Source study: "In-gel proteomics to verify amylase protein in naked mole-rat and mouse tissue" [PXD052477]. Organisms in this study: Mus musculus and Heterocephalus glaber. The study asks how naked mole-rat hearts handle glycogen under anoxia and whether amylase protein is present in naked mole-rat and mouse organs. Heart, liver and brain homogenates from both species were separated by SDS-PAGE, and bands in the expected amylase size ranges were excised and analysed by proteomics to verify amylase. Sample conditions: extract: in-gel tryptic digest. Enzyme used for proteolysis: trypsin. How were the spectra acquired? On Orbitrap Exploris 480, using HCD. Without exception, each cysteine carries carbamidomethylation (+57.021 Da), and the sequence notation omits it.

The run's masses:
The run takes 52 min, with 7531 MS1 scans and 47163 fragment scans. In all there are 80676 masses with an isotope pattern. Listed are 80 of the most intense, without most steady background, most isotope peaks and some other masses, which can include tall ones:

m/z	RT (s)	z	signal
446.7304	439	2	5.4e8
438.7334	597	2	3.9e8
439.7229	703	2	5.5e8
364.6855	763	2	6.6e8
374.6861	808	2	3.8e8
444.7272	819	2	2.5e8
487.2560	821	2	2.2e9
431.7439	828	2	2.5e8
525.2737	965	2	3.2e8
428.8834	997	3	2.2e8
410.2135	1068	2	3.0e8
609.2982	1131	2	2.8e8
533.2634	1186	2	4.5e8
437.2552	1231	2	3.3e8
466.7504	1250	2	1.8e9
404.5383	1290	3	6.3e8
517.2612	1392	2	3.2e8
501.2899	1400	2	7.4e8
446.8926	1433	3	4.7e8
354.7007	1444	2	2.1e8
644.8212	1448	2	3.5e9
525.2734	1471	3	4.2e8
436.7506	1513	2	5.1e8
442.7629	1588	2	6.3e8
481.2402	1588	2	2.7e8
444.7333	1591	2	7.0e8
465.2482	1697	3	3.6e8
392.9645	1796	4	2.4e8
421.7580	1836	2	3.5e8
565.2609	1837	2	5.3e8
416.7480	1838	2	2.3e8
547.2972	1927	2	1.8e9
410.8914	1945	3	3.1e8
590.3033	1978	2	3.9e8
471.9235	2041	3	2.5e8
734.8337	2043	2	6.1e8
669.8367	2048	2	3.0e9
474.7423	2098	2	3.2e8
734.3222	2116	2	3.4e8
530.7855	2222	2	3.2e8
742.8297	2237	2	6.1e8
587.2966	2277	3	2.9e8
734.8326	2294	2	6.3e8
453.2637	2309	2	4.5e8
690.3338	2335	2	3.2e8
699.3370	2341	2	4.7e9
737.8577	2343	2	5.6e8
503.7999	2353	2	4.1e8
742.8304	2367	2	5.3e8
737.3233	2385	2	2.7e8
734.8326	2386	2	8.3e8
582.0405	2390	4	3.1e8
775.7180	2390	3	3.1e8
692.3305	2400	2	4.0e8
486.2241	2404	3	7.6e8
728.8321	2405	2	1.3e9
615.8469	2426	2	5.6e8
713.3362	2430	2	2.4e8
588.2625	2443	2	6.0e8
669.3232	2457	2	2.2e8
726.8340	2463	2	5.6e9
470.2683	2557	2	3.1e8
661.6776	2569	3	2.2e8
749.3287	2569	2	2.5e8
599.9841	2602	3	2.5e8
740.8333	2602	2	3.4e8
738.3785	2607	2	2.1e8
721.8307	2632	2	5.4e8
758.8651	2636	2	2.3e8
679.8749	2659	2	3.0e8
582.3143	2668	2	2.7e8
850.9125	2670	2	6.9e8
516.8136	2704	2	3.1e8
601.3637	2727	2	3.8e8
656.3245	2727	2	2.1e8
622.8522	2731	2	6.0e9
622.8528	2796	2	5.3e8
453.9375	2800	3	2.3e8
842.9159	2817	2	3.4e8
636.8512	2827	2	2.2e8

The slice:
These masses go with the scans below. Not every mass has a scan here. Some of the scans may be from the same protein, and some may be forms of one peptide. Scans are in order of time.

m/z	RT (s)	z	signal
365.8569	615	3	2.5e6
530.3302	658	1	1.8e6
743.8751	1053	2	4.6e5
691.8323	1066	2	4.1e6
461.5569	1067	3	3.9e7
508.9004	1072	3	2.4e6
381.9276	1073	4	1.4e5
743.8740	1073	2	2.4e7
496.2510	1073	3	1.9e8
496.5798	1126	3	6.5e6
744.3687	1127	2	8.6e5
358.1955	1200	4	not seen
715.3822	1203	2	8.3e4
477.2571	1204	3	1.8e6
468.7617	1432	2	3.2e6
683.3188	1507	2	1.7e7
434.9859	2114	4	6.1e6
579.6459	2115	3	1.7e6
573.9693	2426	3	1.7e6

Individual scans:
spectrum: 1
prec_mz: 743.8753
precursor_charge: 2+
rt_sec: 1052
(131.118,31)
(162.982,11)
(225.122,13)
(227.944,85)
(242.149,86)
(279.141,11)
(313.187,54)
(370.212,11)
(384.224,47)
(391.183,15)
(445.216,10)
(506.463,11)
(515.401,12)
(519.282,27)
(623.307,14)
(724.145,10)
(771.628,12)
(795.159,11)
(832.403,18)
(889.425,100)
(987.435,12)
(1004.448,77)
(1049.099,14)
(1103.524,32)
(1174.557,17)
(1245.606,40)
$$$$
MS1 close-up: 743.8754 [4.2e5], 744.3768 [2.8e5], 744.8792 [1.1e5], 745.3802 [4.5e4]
Best hit: LQAAVDGPTDKKDE (very strong, 99%)
From: B-cell receptor-associated protein (Bcap31, A0AAX6SFM9, Heterocephalus glaber)
Peak assignments:
| m/z | ion |
|---|---|
| 225.122 | b2-NH3 |
| 242.149 | b2 |
| 313.187 | b3 |
| 370.212 | internal QAAV |
| 384.224 | b4 |
| 391.183 | y3 |
| 445.216 | y8²⁺ |
| 519.282 | y4 |
| 623.307 | y12²⁺ |
| 832.403 | y7 |
| 889.425 | y8 |
| 987.435 | y9-NH3 |
| 1004.448 | y9 |
| 1103.524 | y10 |
| 1174.557 | y11 |
| 1245.606 | y12 |

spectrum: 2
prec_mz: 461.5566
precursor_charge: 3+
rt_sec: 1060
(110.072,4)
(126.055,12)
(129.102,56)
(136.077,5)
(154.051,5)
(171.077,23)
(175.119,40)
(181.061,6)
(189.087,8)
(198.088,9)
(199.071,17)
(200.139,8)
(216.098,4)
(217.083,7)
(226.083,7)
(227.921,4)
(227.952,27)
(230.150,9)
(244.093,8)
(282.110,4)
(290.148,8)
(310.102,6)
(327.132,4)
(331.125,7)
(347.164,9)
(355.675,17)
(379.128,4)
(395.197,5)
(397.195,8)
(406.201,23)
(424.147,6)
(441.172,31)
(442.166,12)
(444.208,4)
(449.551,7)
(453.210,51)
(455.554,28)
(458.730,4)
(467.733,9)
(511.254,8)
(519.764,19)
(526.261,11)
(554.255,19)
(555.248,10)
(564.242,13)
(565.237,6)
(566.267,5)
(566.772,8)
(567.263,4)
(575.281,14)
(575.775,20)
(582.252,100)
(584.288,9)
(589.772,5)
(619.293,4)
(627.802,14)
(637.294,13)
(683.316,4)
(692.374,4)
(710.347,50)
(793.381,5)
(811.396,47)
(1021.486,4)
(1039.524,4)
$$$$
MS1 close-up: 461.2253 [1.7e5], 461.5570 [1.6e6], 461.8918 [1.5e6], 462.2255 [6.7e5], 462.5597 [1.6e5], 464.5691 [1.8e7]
Best hit: QSENLTKEYDR (very strong, 99%)
From: B-cell receptor-associated protein (Bcap31, A0AAX6SFM9, Heterocephalus glaber)
Peak assignments:
| m/z | ion |
|---|---|
| 136.077 | immonium Y |
| 175.119 | y1 |
| 189.087 | internal SE-CO |
| 198.088 | b2-H2O |
| 199.071 | b2-NH3 |
| 216.098 | b2 |
| 217.083 | internal SE |
| 226.083 | internal EN-H2O |
| 230.150 | internal TK |
| 244.093 | internal EN |
| 290.148 | y2 |
| 327.132 | b3-H2O |
| 331.125 | internal SEN |
| 347.164 | y5-NH3²⁺ |
| 355.675 | y5²⁺ |
| 397.195 | y6-H2O²⁺ |
| 406.201 | y6²⁺ |
| 441.172 | b4-H2O |
| 444.208 | internal SENL |
| 453.210 | y3 |
| 455.554 | p-H2O³⁺ |
| 511.254 | y8-NH3²⁺ |
| 519.764 | y8²⁺ |
| 554.255 | b5-H2O |
| 564.242 | y4-H2O |
| 575.281 | y9-H2O²⁺ |
| 575.775 | y9-NH3²⁺ |
| 582.252 | y4 |
| 584.288 | y9²⁺ |
| 619.293 | y10-NH3²⁺ |
| 627.802 | y10²⁺ |
| 710.347 | y5 |
| 793.381 | y6-H2O |
| 811.396 | y6 |
| 1021.486 | y8-NH3 |

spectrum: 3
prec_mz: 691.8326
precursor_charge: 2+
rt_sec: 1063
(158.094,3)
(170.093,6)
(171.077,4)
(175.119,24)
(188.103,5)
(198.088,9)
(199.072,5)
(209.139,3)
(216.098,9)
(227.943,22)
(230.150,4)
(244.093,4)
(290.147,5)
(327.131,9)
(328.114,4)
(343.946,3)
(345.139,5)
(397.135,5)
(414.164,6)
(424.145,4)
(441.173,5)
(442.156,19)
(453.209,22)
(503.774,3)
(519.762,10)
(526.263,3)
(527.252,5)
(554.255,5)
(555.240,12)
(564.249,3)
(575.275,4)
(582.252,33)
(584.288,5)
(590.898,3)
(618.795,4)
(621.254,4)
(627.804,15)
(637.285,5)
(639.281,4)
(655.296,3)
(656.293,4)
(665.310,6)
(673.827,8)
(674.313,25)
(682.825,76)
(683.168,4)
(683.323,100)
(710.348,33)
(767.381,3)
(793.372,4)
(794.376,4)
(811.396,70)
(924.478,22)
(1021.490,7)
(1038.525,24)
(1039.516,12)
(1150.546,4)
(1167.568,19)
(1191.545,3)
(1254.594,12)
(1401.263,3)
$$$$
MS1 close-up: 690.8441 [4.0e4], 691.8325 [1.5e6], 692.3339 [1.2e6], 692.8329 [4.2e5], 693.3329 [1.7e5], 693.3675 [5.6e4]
The same neutral mass as scan 2, in a different charge state and at about the same time. The peaks in common include that scan's y2, y3, y4, y5, y6, y8²⁺, y9²⁺ and y10²⁺.
Best hit: QSENLTKEYDR (very strong, 99%)
From: B-cell receptor-associated protein (Bcap31, A0AAX6SFM9, Heterocephalus glaber)
Peak assignments:
| m/z | ion |
|---|---|
| 158.094 | y1-NH3 |
| 175.119 | y1 |
| 188.103 | a2 |
| 198.088 | b2-H2O |
| 199.072 | b2-NH3 |
| 216.098 | b2 |
| 230.150 | internal TK |
| 244.093 | internal EN |
| 290.147 | y2 |
| 327.131 | b3-H2O |
| 328.114 | b3-NH3 |
| 345.139 | b3 |
| 441.173 | b4-H2O |
| 442.156 | b4-NH3 |
| 453.209 | y3 |
| 519.762 | y8²⁺ |
| 554.255 | b5-H2O |
| 555.240 | b5-NH3 |
| 564.249 | y4-H2O |
| 575.275 | y9-H2O²⁺ |
| 582.252 | y4 |
| 584.288 | y9²⁺ |
| 618.795 | y10-H2O²⁺ |
| 627.804 | y10²⁺ |
| 655.296 | b6-H2O |
| 656.293 | b6-NH3 |
| 682.825 | p-H2O²⁺ |
| 683.323 | p-NH3²⁺ |
| 710.348 | y5 |
| 793.372 | y6-H2O |
| 794.376 | y6-NH3 |
| 811.396 | y6 |
| 924.478 | y7 |
| 1021.490 | y8-NH3 |
| 1038.525 | y8 |
| 1150.546 | y9-NH3 |
| 1167.568 | y9 |
| 1254.594 | y10 |

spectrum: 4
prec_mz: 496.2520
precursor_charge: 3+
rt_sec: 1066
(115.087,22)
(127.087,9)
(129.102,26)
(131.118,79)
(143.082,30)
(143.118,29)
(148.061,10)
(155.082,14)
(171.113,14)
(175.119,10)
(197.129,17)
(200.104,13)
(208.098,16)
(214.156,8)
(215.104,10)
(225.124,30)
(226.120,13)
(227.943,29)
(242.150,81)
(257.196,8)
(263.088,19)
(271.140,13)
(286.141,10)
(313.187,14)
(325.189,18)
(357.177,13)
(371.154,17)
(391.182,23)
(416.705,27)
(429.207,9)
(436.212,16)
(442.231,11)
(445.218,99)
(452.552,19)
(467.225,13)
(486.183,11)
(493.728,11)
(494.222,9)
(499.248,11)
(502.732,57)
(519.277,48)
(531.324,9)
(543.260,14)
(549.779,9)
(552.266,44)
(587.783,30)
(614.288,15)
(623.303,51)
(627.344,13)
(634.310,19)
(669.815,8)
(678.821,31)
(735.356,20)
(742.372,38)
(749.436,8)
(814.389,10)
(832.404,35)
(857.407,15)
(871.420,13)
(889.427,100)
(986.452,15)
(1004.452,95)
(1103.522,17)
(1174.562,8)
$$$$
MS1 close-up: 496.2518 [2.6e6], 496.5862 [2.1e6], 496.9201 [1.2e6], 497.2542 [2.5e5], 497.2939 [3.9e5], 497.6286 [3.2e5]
Same neutral mass as scan 1, in a different charge state and at about the same time. The peaks in common include that scan's y4, y7, y8, y8²⁺, y9, y10, y11 and y12²⁺.
Best hit: LQAAVDGPTDKKDE (very strong, 99%)
From: B-cell receptor-associated protein (Bcap31, A0AAX6SFM9, Heterocephalus glaber)
Peak assignments:
| m/z | ion |
|---|---|
| 115.087 | internal AA-CO |
| 127.087 | internal GP-CO |
| 143.082 | internal AA |
| 143.118 | internal AV-CO |
| 148.061 | y1 |
| 155.082 | internal GP |
| 171.113 | internal AV |
| 200.104 | internal QA |
| 214.156 | a2 |
| 215.104 | internal VD |
| 225.124 | b2-NH3 |
| 242.150 | b2 |
| 257.196 | internal KK |
| 263.088 | y2 |
| 271.140 | internal QAA |
| 286.141 | internal AVD |
| 313.187 | b3 |
| 357.177 | internal AAVD |
| 371.154 | internal DGPT |
| 391.182 | y3 |
| 416.705 | y7²⁺ |
| 436.212 | y8-H2O²⁺ |
| 442.231 | internal PTDK |
| 445.218 | y8²⁺ |
| 493.728 | y9-H2O²⁺ |
| 494.222 | y9-NH3²⁺ |
| 502.732 | y9²⁺ |
| 519.277 | y4 |
| 543.260 | y10-H2O²⁺ |
| 552.266 | y10²⁺ |
| 587.783 | y11²⁺ |
| 623.303 | y12²⁺ |
| 634.310 | y5 |
| 678.821 | y13-NH3²⁺ |
| 735.356 | y6 |
| 814.389 | y7-H2O |
| 832.404 | y7 |
| 871.420 | y8-H2O |
| 889.427 | y8 |
| 986.452 | y9-H2O |
| 1004.452 | y9 |
| 1103.522 | y10 |
| 1174.562 | y11 |

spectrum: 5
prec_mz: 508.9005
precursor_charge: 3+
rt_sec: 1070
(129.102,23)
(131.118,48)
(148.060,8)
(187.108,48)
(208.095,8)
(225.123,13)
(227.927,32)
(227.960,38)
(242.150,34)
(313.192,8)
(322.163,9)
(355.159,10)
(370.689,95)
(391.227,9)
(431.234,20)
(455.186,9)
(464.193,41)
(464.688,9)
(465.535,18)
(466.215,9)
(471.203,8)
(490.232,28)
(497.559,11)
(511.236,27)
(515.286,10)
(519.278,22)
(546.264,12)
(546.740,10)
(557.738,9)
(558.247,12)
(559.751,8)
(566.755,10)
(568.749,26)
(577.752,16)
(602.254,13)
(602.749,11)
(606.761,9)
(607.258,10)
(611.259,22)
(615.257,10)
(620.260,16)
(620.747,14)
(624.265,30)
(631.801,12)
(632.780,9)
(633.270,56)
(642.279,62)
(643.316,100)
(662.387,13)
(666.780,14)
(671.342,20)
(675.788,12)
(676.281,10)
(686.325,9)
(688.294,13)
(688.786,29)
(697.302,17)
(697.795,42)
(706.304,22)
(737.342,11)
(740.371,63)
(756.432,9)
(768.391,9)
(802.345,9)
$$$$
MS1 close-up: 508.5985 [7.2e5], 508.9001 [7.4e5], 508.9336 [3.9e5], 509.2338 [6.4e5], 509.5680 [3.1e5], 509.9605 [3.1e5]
Against scan 1, the neutral mass is about 37.94 Da heavier. Shared peaks include that scan's b2, b3 and y4. Moved by the same mass, divided by the ion's charge: scan 1's y8²⁺ to 464.193, y12²⁺ to 642.279.
Best hit: LQAAVDGPTDKKDE with a calcium ion in place of two protons (+37.947 Da) (unlocalised) (strong, 90%)
From: B-cell receptor-associated protein (Bcap31, A0AAX6SFM9, Heterocephalus glaber)
Peak assignments:
| m/z | ion |
|---|---|
| 148.060 | y1 |
| 225.123 | b2-NH3 |
| 242.150 | b2 |
| 313.192 | b3 |
| 455.186 | y8-H2O²⁺ |
| 464.193 | y8²⁺ |
| 471.203 | y13³⁺ |
| 519.278 | y4 |
| 606.761 | y11²⁺ |
| 607.258 | y11²⁺ iso1 |
| 631.801 | b12²⁺ |
| 633.270 | y12-H2O²⁺ |
| 642.279 | y12²⁺ |
| 697.302 | y13-H2O²⁺ |
| 697.795 | y13-NH3²⁺ |
| 706.304 | y13²⁺ |

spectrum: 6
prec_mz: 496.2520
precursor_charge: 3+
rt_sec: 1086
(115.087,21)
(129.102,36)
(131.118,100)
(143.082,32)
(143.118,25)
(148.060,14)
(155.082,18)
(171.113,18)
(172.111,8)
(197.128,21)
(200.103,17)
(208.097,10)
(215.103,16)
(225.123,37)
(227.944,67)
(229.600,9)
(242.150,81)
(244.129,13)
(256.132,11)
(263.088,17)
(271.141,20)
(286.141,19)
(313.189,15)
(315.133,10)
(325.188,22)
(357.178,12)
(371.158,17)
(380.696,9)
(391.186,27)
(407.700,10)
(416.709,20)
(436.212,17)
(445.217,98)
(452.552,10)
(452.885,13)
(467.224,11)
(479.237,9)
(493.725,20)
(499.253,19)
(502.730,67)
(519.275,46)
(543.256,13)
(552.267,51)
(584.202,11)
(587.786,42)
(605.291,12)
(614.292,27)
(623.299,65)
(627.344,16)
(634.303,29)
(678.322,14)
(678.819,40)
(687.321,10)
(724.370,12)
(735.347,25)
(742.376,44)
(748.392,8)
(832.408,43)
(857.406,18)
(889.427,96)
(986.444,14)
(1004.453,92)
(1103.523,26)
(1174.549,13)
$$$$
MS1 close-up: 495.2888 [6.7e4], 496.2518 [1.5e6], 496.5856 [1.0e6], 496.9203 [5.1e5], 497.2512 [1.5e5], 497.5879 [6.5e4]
Same precursor as scan 4 and at about the same time. Recurring here: scan 4's y8²⁺, y9, y9²⁺, y10, y10²⁺, y11, y11²⁺ and y12²⁺.
Best hit: LQAAVDGPTDKKDE (very strong, 99%)
From: B-cell receptor-associated protein (Bcap31, A0AAX6SFM9, Heterocephalus glaber)
Peak assignments:
| m/z | ion |
|---|---|
| 115.087 | internal AA-CO |
| 143.082 | internal AA |
| 143.118 | internal AV-CO |
| 148.060 | y1 |
| 155.082 | internal GP |
| 171.113 | internal AV |
| 200.103 | internal QA |
| 215.103 | internal VD |
| 225.123 | b2-NH3 |
| 242.150 | b2 |
| 244.129 | internal DK |
| 256.132 | internal GPT |
| 263.088 | y2 |
| 271.141 | internal QAA |
| 286.141 | internal AVD |
| 313.189 | b3 |
| 357.178 | internal AAVD |
| 371.158 | internal DGPT |
| 391.186 | y3 |
| 407.700 | y7-H2O²⁺ |
| 416.709 | y7²⁺ |
| 436.212 | y8-H2O²⁺ |
| 445.217 | y8²⁺ |
| 493.725 | y9-H2O²⁺ |
| 502.730 | y9²⁺ |
| 519.275 | y4 |
| 543.256 | y10-H2O²⁺ |
| 552.267 | y10²⁺ |
| 587.786 | y11²⁺ |
| 614.292 | y12-H2O²⁺ |
| 623.299 | y12²⁺ |
| 634.303 | y5 |
| 678.322 | y13-H2O²⁺ |
| 678.819 | y13-NH3²⁺ |
| 687.321 | y13²⁺ |
| 735.347 | y6 |
| 832.408 | y7 |
| 889.427 | y8 |
| 986.444 | y9-H2O |
| 1004.453 | y9 |
| 1103.523 | y10 |
| 1174.549 | y11 |

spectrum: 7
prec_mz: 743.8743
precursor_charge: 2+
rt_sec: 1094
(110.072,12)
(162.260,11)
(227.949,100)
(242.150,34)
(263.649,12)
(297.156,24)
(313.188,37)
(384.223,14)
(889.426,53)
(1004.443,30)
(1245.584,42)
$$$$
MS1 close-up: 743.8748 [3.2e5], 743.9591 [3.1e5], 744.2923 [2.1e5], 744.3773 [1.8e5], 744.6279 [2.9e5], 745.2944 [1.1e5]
The same neutral mass as scan 4, at another charge and at about the same time. The peaks in common include scan 4's b2, b3, y8 and y9.
Best hit: LQAAVDGPTDKKDE (strong, 90%)
From: B-cell receptor-associated protein (Bcap31, A0AAX6SFM9, Heterocephalus glaber)
Peak assignments:
| m/z | ion |
|---|---|
| 242.150 | b2 |
| 313.188 | b3 |
| 384.223 | b4 |
| 889.426 | y8 |
| 1004.443 | y9 |
| 1245.584 | y12 |

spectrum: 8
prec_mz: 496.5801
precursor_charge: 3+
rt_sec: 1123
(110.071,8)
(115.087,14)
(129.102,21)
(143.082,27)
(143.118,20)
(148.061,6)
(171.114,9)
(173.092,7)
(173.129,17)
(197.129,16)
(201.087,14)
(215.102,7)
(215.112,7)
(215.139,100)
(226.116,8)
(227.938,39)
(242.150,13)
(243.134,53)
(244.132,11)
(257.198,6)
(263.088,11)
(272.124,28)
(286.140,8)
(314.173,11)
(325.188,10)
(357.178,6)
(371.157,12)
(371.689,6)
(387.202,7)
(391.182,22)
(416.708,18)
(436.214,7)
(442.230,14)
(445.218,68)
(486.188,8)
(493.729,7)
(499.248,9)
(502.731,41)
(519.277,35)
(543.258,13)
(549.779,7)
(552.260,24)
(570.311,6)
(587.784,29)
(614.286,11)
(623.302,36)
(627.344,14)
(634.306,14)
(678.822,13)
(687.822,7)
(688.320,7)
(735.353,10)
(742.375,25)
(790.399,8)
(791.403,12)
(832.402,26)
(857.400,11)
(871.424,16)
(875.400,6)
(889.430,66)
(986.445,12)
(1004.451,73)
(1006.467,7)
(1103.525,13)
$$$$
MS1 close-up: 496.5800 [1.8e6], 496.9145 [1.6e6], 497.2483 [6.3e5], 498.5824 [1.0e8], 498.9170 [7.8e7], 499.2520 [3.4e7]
Relative to scan 1, the neutral mass is about 0.98 Da heavier. Recurring here: scan 1's y3, y4, y7, y8, y8²⁺, y9, y10 and y12²⁺. Moved by the same mass: that scan's b2 to 243.134, b3 to 314.173.
Best hit: LQ[Deamidated]AAVDGPTDKKDE (very strong, 99%)
From: B-cell receptor-associated protein (Bcap31, A0AAX6SFM9, Heterocephalus glaber)
Peak assignments:
| m/z | ion |
|---|---|
| 115.087 | internal AA-CO |
| 143.082 | internal AA |
| 143.118 | internal AV-CO |
| 148.061 | y1 |
| 171.114 | internal AV |
| 173.092 | internal Q[Deamidated]A-CO |
| 201.087 | internal Q[Deamidated]A |
| 215.102 | internal VD |
| 215.139 | a2 |
| 242.150 | internal AAV |
| 243.134 | b2 |
| 257.198 | internal KK |
| 263.088 | y2 |
| 272.124 | internal Q[Deamidated]AA |
| 286.140 | internal AVD |
| 314.173 | b3 |
| 357.178 | internal AAVD |
| 371.157 | internal DGPT |
| 391.182 | y3 |
| 416.708 | y7²⁺ |
| 436.214 | y8-H2O²⁺ |
| 442.230 | internal PTDK |
| 445.218 | y8²⁺ |
| 493.729 | y9-H2O²⁺ |
| 502.731 | y9²⁺ |
| 519.277 | y4 |
| 543.258 | y10-H2O²⁺ |
| 552.260 | y10²⁺ |
| 587.784 | y11²⁺ |
| 623.302 | y12²⁺ |
| 634.306 | y5 |
| 678.822 | y13-H2O²⁺ |
| 687.822 | y13²⁺ |
| 688.320 | y13²⁺ iso1 |
| 735.353 | y6 |
| 832.402 | y7 |
| 871.424 | y8-H2O |
| 889.430 | y8 |
| 986.445 | y9-H2O |
| 1004.451 | y9 |
| 1103.525 | y10 |

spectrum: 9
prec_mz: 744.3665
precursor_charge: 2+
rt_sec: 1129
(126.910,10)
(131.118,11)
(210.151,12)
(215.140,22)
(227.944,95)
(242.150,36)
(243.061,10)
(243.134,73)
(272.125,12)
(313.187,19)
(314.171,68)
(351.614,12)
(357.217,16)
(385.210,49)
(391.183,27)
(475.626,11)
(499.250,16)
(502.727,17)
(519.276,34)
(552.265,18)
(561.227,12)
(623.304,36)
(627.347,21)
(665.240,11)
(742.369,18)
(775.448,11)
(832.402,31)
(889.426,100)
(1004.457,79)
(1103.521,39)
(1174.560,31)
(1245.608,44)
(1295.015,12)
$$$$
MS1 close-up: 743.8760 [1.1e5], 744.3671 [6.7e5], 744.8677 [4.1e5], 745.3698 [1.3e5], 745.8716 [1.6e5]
The same neutral mass as scan 8, in a different charge state and at about the same time. Shared peaks include that scan's y4, y7, y8, y9, y9²⁺, y10, y10²⁺ and y12²⁺.
Best hit: LQ[Deamidated]AAVDGPTDKKDE (strong, 95%)
From: B-cell receptor-associated protein (Bcap31, A0AAX6SFM9, Heterocephalus glaber)
Peak assignments:
| m/z | ion |
|---|---|
| 215.140 | a2 |
| 242.150 | internal AAV |
| 243.134 | b2 |
| 272.125 | internal Q[Deamidated]AA |
| 314.171 | b3 |
| 385.210 | b4 |
| 391.183 | y3 |
| 502.727 | y9²⁺ |
| 519.276 | y4 |
| 552.265 | y10²⁺ |
| 623.304 | y12²⁺ |
| 832.402 | y7 |
| 889.426 | y8 |
| 1004.457 | y9 |
| 1103.521 | y10 |
| 1174.560 | y11 |
| 1245.608 | y12 |

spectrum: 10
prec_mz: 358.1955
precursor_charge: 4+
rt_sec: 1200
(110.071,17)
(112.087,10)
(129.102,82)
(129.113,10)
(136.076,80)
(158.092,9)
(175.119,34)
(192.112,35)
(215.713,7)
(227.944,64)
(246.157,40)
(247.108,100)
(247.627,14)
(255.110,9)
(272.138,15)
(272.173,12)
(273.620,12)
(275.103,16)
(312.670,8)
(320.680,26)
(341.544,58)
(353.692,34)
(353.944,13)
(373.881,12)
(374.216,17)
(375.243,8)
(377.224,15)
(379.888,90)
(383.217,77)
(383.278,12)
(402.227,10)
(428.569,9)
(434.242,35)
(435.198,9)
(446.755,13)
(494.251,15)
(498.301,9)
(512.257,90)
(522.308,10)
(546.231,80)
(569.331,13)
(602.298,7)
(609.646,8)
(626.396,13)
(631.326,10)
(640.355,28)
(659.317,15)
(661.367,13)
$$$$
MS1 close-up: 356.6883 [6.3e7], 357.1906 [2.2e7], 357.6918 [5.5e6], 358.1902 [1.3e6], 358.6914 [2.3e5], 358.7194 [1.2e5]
Best hit: EYDRLLKEHAR (very strong, 99%)
From: B-cell receptor-associated protein (Bcap31, A0AAX6SFM9, Heterocephalus glaber)
Peak assignments:
| m/z | ion |
|---|---|
| 110.071 | immonium H |
| 112.087 | immonium R-NH3 |
| 129.113 | immonium R |
| 136.076 | immonium Y |
| 158.092 | y1-NH3 |
| 175.119 | y1 |
| 192.112 | y3²⁺ |
| 246.157 | y2 |
| 247.627 | y4-H2O²⁺ |
| 272.138 | internal DR |
| 273.620 | b4-H2O²⁺ |
| 275.103 | b2-H2O |
| 320.680 | y5²⁺ |
| 341.544 | y8³⁺ |
| 353.692 | p-H2O⁴⁺ |
| 353.944 | p-NH3⁴⁺ |
| 377.224 | y6²⁺ |
| 379.888 | y9³⁺ |
| 383.217 | y3 |
| 383.278 | internal RLL |
| 434.242 | y10³⁺ |
| 435.198 | internal YDR |
| 494.251 | y4-H2O |
| 512.257 | y4 |
| 546.231 | b4-H2O |
| 569.331 | y9²⁺ |
| 640.355 | y5 |
| 659.317 | b5-H2O |

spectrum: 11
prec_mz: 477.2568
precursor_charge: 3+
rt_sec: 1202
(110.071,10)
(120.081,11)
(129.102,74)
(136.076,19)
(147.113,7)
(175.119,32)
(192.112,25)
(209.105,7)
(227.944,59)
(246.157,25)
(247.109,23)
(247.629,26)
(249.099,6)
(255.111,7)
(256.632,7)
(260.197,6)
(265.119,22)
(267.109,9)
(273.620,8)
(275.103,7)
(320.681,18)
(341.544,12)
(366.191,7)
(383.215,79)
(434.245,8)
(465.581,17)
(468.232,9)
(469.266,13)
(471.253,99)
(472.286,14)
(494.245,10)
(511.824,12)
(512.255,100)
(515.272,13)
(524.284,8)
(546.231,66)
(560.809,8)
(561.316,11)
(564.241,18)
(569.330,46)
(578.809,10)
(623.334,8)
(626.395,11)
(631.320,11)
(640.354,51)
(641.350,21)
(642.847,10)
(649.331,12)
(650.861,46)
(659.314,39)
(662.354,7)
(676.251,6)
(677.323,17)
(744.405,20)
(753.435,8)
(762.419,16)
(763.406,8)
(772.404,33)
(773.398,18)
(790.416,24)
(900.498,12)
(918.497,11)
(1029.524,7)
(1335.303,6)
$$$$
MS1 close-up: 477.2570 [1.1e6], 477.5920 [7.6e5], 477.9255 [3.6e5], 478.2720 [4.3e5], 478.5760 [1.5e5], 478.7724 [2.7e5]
Same neutral mass as scan 10, at another charge and at about the same time. Shared peaks include scan 10's y3, y3²⁺, y4, y5, y5²⁺, y8³⁺, y9²⁺ and y10³⁺.
Best hit: EYDRLLKEHAR (very strong, 99%)
From: B-cell receptor-associated protein (Bcap31, A0AAX6SFM9, Heterocephalus glaber)
Peak assignments:
| m/z | ion |
|---|---|
| 110.071 | immonium H |
| 136.076 | immonium Y |
| 175.119 | y1 |
| 192.112 | y3²⁺ |
| 209.105 | internal HA |
| 246.157 | y2 |
| 247.629 | y4-H2O²⁺ |
| 249.099 | internal EH-H2O |
| 256.632 | y4²⁺ |
| 265.119 | a2 |
| 267.109 | internal EH |
| 273.620 | b4-H2O²⁺ |
| 275.103 | b2-H2O |
| 320.681 | y5²⁺ |
| 341.544 | y8³⁺ |
| 366.191 | y3-NH3 |
| 383.215 | y3 |
| 434.245 | y10³⁺ |
| 471.253 | p-H2O³⁺ |
| 494.245 | y4-H2O |
| 511.824 | y8²⁺ |
| 512.255 | y4 |
| 515.272 | b8-H2O²⁺ |
| 524.284 | b8²⁺ |
| 546.231 | b4-H2O |
| 560.809 | y9-NH3²⁺ |
| 561.316 | y9-NH3²⁺ iso1 |
| 564.241 | b4 |
| 569.330 | y9²⁺ |
| 623.334 | y5-NH3 |
| 640.354 | y5 |
| 649.331 | a5 |
| 650.861 | y10²⁺ |
| 659.314 | b5-H2O |
| 677.323 | b5 |
| 753.435 | y6 |
| 762.419 | a6 |
| 772.404 | b6-H2O |
| 773.398 | b6-NH3 |
| 790.416 | b6 |
| 900.498 | b7-H2O |
| 918.497 | b7 |
| 1029.524 | b8-H2O |

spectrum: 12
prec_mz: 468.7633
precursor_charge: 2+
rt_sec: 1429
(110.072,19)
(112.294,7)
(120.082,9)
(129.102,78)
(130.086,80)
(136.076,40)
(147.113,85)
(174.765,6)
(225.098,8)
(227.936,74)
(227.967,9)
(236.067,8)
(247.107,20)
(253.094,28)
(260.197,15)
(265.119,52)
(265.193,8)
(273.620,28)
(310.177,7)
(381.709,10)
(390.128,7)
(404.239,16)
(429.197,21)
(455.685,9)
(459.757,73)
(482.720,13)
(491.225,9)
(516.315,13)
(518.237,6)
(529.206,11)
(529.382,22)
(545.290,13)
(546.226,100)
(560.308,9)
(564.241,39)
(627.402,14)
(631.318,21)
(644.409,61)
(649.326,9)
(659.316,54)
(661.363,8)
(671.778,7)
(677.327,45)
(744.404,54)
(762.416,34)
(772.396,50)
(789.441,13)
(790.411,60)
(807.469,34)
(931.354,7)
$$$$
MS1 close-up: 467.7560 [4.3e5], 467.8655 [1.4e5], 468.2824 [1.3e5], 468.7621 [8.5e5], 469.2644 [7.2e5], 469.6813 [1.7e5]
Relative to scan 11, this peptide measures about 493.24 Da lighter. Shared peaks include that scan's b4, b5 and b6. Shifted by that mass, divided by the ion's charge: scan 11's y5 to 147.113 (y1 here), y6 to 260.197 (y2 here), y10²⁺ to 404.239 (y6²⁺ here).
Best hit: EYDRLLK (strong, 95%)
From: B-cell receptor-associated protein (Bcap31, A0AAX6SFM9, Heterocephalus glaber)
Peak assignments:
| m/z | ion |
|---|---|
| 129.102 | y1-H2O |
| 130.086 | y1-NH3 |
| 136.076 | immonium Y |
| 147.113 | y1 |
| 260.197 | y2 |
| 265.119 | a2 |
| 265.193 | y4²⁺ |
| 273.620 | b4-H2O²⁺ |
| 390.128 | b3-H2O |
| 404.239 | y6²⁺ |
| 459.757 | p-H2O²⁺ |
| 529.382 | y4 |
| 546.226 | b4-H2O |
| 564.241 | b4 |
| 644.409 | y5 |
| 649.326 | a5 |
| 659.316 | b5-H2O |
| 677.327 | b5 |
| 762.416 | a6 |
| 772.396 | b6-H2O |
| 790.411 | b6 |
| 807.469 | y6 |

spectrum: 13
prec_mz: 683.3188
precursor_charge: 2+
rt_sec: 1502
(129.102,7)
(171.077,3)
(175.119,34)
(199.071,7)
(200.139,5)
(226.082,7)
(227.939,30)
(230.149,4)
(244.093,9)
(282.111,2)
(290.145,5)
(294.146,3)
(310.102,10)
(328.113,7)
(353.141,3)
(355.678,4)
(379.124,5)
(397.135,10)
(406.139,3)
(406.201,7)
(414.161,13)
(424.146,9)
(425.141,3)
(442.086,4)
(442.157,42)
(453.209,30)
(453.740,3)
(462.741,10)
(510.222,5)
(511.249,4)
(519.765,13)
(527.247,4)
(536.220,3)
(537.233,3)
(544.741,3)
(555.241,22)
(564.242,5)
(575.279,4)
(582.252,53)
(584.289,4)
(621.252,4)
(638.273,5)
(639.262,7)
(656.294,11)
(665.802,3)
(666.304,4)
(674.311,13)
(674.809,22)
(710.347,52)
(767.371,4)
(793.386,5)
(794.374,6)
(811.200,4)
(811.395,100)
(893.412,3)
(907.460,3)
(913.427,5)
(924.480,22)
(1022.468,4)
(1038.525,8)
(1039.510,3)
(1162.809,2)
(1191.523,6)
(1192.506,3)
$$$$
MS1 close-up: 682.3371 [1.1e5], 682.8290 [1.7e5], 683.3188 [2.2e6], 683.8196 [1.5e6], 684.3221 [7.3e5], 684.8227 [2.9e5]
Compared with scan 2, the neutral mass is about 17.02 Da lighter. Recurring here: that scan's y3, y4, y5, y5²⁺, y6, y6²⁺, y8²⁺ and y9²⁺. Moved by the same mass: scan 2's b2 to 199.071.
Best hit: [Gln->pyro-Glu]-QSENLTKEYDR (very strong, 99%)
From: B-cell receptor-associated protein (Bcap31, A0AAX6SFM9, Heterocephalus glaber)
Peak assignments:
| m/z | ion |
|---|---|
| 171.077 | a2 |
| 175.119 | y1 |
| 199.071 | b2 |
| 226.082 | internal EN-H2O |
| 230.149 | internal TK |
| 244.093 | internal EN |
| 290.145 | y2 |
| 310.102 | b3-H2O |
| 328.113 | b3 |
| 355.678 | y5²⁺ |
| 406.201 | y6²⁺ |
| 414.161 | a4 |
| 424.146 | b4-H2O |
| 442.157 | b4 |
| 453.209 | y3 |
| 453.740 | y7-H2O²⁺ |
| 462.741 | y7²⁺ |
| 511.249 | y8-NH3²⁺ |
| 519.765 | y8²⁺ |
| 527.247 | a5 |
| 537.233 | b5-H2O |
| 555.241 | b5 |
| 564.242 | y4-H2O |
| 575.279 | y9-H2O²⁺ |
| 582.252 | y4 |
| 584.289 | y9²⁺ |
| 638.273 | b6-H2O |
| 639.262 | b6-NH3 |
| 656.294 | b6 |
| 674.311 | p-H2O²⁺ |
| 674.809 | p-NH3²⁺ |
| 710.347 | y5 |
| 793.386 | y6-H2O |
| 794.374 | y6-NH3 |
| 811.395 | y6 |
| 907.460 | y7-NH3 |
| 913.427 | b8 |
| 924.480 | y7 |
| 1038.525 | y8 |
| 1191.523 | b10 |

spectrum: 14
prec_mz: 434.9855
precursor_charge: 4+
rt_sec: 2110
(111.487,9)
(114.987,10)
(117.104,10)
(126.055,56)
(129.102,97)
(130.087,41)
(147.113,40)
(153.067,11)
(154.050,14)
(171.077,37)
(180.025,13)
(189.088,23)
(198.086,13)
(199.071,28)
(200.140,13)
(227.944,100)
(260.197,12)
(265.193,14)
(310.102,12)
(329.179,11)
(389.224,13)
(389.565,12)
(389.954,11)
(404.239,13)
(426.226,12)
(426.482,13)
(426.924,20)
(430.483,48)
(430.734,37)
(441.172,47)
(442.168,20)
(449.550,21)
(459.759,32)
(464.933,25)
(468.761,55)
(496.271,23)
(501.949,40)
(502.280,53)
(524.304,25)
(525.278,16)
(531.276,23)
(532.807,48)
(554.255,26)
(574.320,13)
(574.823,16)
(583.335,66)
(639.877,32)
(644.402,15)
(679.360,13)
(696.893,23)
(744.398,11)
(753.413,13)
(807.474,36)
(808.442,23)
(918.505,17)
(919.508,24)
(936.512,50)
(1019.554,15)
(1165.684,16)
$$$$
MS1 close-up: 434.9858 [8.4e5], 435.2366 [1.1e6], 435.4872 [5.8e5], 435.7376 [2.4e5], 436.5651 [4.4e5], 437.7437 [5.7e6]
Compared with scan 3, the neutral mass is about 354.26 Da heavier. Moved by the same mass, divided by the ion's charge: scan 3's y2 to 644.402 (y5 here), y3 to 807.474 (y6 here), y4 to 936.512 (y7 here), y8²⁺ to 696.893 (y11²⁺ here).
Best hit: QSENLTKEYDRLLK (very strong, 99%)
From: B-cell receptor-associated protein (Bcap31, A0AAX6SFM9, Heterocephalus glaber)
Peak assignments:
| m/z | ion |
|---|---|
| 129.102 | y1-H2O |
| 130.087 | y1-NH3 |
| 147.113 | y1 |
| 198.086 | b2-H2O |
| 199.071 | b2-NH3 |
| 260.197 | y2 |
| 265.193 | y4²⁺ |
| 389.224 | y9³⁺ |
| 404.239 | y6²⁺ |
| 426.924 | y10³⁺ |
| 430.483 | p-H2O⁴⁺ |
| 430.734 | p-NH3⁴⁺ |
| 441.172 | b4-H2O |
| 459.759 | y7-H2O²⁺ |
| 464.933 | y11³⁺ |
| 468.761 | y7²⁺ |
| 524.304 | y8-NH3²⁺ |
| 532.807 | y8²⁺ |
| 554.255 | b5-H2O |
| 574.320 | y9-H2O²⁺ |
| 574.823 | y9-NH3²⁺ |
| 583.335 | y9²⁺ |
| 639.877 | y10²⁺ |
| 644.402 | y5 |
| 696.893 | y11²⁺ |
| 807.474 | y6 |
| 918.505 | y7-H2O |
| 936.512 | y7 |

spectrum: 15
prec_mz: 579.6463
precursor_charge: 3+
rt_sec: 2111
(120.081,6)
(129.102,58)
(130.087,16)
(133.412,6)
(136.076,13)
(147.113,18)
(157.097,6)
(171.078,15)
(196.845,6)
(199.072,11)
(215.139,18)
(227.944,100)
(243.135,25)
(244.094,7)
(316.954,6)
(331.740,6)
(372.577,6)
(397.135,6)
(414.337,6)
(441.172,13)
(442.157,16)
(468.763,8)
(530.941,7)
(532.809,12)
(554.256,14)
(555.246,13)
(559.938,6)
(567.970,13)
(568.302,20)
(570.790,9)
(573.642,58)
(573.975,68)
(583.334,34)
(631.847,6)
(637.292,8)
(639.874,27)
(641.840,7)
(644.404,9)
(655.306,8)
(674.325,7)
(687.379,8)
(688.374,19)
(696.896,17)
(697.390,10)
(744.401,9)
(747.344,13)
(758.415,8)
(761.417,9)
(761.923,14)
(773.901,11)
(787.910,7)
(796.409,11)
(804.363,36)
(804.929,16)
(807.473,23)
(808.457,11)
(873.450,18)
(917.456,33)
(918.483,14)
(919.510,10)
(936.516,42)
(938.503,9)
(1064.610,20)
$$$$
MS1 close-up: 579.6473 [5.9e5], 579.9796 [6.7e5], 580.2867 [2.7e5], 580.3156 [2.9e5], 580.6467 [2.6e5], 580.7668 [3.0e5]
Same neutral mass as scan 14, at another charge and at about the same time. The peaks in common include that scan's y5, y6, y7, y7²⁺, y8²⁺, y9²⁺, y10²⁺ and y11²⁺.
Best hit: QSENLTKEYDRLLK (very strong, 99%)
From: B-cell receptor-associated protein (Bcap31, A0AAX6SFM9, Heterocephalus glaber)
Peak assignments:
| m/z | ion |
|---|---|
| 129.102 | y1-H2O |
| 130.087 | y1-NH3 |
| 136.076 | immonium Y |
| 147.113 | y1 |
| 199.072 | b2-NH3 |
| 215.139 | internal LT |
| 244.094 | internal EN |
| 441.172 | b4-H2O |
| 442.157 | b4-NH3 |
| 468.763 | y7²⁺ |
| 532.809 | y8²⁺ |
| 554.256 | b5-H2O |
| 555.246 | b5-NH3 |
| 573.642 | p-H2O³⁺ |
| 573.975 | p-H2O³⁺ iso1 |
| 583.334 | y9²⁺ |
| 639.874 | y10²⁺ |
| 644.404 | y5 |
| 655.306 | b6-H2O |
| 696.896 | y11²⁺ |
| 761.417 | y12²⁺ |
| 761.923 | y12²⁺ iso1 |
| 804.929 | y13²⁺ |
| 807.473 | y6 |
| 936.516 | y7 |
| 1064.610 | y8 |

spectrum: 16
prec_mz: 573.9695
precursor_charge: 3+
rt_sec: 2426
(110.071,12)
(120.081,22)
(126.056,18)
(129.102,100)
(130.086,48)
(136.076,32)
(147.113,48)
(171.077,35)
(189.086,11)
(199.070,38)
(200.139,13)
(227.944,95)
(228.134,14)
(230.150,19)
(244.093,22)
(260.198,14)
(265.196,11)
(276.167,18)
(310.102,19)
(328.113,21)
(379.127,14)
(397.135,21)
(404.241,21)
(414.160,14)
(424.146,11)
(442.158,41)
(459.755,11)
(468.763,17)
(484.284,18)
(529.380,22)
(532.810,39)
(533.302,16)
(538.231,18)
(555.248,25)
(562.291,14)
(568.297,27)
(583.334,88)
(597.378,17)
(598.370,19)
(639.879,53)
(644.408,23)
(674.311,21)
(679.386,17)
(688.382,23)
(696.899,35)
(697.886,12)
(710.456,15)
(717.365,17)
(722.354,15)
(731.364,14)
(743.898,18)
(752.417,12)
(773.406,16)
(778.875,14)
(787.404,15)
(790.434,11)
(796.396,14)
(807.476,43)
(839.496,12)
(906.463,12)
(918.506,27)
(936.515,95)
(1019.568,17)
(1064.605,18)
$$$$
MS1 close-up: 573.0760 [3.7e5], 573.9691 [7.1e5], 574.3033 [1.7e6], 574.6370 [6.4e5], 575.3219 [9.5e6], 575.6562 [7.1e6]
Against scan 14, the neutral mass is about 17.03 Da lighter. Recurring here: that scan's y6, y6²⁺, y7, y7²⁺, y8²⁺, y9²⁺, y10²⁺ and y11²⁺.
Best hit: [Gln->pyro-Glu]-QSENLTKEYDRLLK (very strong, 99%)
From: B-cell receptor-associated protein (Bcap31, A0AAX6SFM9, Heterocephalus glaber)
Peak assignments:
| m/z | ion |
|---|---|
| 129.102 | y1-H2O |
| 130.086 | y1-NH3 |
| 136.076 | immonium Y |
| 147.113 | y1 |
| 171.077 | a2 |
| 199.070 | b2 |
| 200.139 | internal NL-CO |
| 228.134 | internal NL |
| 230.150 | internal TK |
| 244.093 | internal EN |
| 260.198 | y2 |
| 265.196 | y4²⁺ |
| 310.102 | b3-H2O |
| 328.113 | b3 |
| 404.241 | y6²⁺ |
| 414.160 | a4 |
| 424.146 | b4-H2O |
| 442.158 | b4 |
| 459.755 | y7-H2O²⁺ |
| 468.763 | y7²⁺ |
| 529.380 | y4 |
| 532.810 | y8²⁺ |
| 555.248 | b5 |
| 568.297 | p-NH3³⁺ |
| 583.334 | y9²⁺ |
| 639.879 | y10²⁺ |
| 644.408 | y5 |
| 674.311 | b11²⁺ |
| 688.382 | y11-NH3²⁺ |
| 696.899 | y11²⁺ |
| 752.417 | y12-H2O²⁺ |
| 778.875 | b13-NH3²⁺ |
| 787.404 | b13²⁺ |
| 807.476 | y6 |
| 918.506 | y7-H2O |
| 936.515 | y7 |
| 1064.605 | y8 |

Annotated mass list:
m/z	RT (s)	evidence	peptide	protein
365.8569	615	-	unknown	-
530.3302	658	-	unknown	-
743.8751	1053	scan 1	LQAAVDGPTDKKDE	Bcap31
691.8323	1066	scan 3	QSENLTKEYDR	Bcap31
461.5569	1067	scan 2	QSENLTKEYDR	Bcap31
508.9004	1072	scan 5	LQAAVDGPTDKKDE, carrying a calcium ion in place of two protons (+37.947 Da) at an undetermined site	Bcap31
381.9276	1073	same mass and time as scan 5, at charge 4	LQAAVDGPTDKKDE, carrying a calcium ion in place of two protons (+37.947 Da) at an undetermined site	Bcap31
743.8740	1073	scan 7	LQAAVDGPTDKKDE	Bcap31
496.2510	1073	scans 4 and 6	LQAAVDGPTDKKDE	Bcap31
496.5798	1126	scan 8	LQ[Deamidated]AAVDGPTDKKDE	Bcap31
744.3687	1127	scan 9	LQ[Deamidated]AAVDGPTDKKDE	Bcap31
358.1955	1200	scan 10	EYDRLLKEHAR	Bcap31
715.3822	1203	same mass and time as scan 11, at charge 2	EYDRLLKEHAR	Bcap31
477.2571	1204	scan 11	EYDRLLKEHAR	Bcap31
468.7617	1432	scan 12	EYDRLLK	Bcap31
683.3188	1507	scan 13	[Gln->pyro-Glu]-QSENLTKEYDR	Bcap31
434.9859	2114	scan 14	QSENLTKEYDRLLK	Bcap31
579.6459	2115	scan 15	QSENLTKEYDRLLK	Bcap31
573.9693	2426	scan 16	[Gln->pyro-Glu]-QSENLTKEYDRLLK	Bcap31

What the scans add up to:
- Scans 1, 2, 3, 4, 5, 6, 7, 8, 9, 10, 11, 12, 13, 14, 15 and 16: 5 peptides of B-cell receptor-associated protein (Bcap31, A0AAX6SFM9, Heterocephalus glaber). These scans cover residues 238-269 of its 269 residues.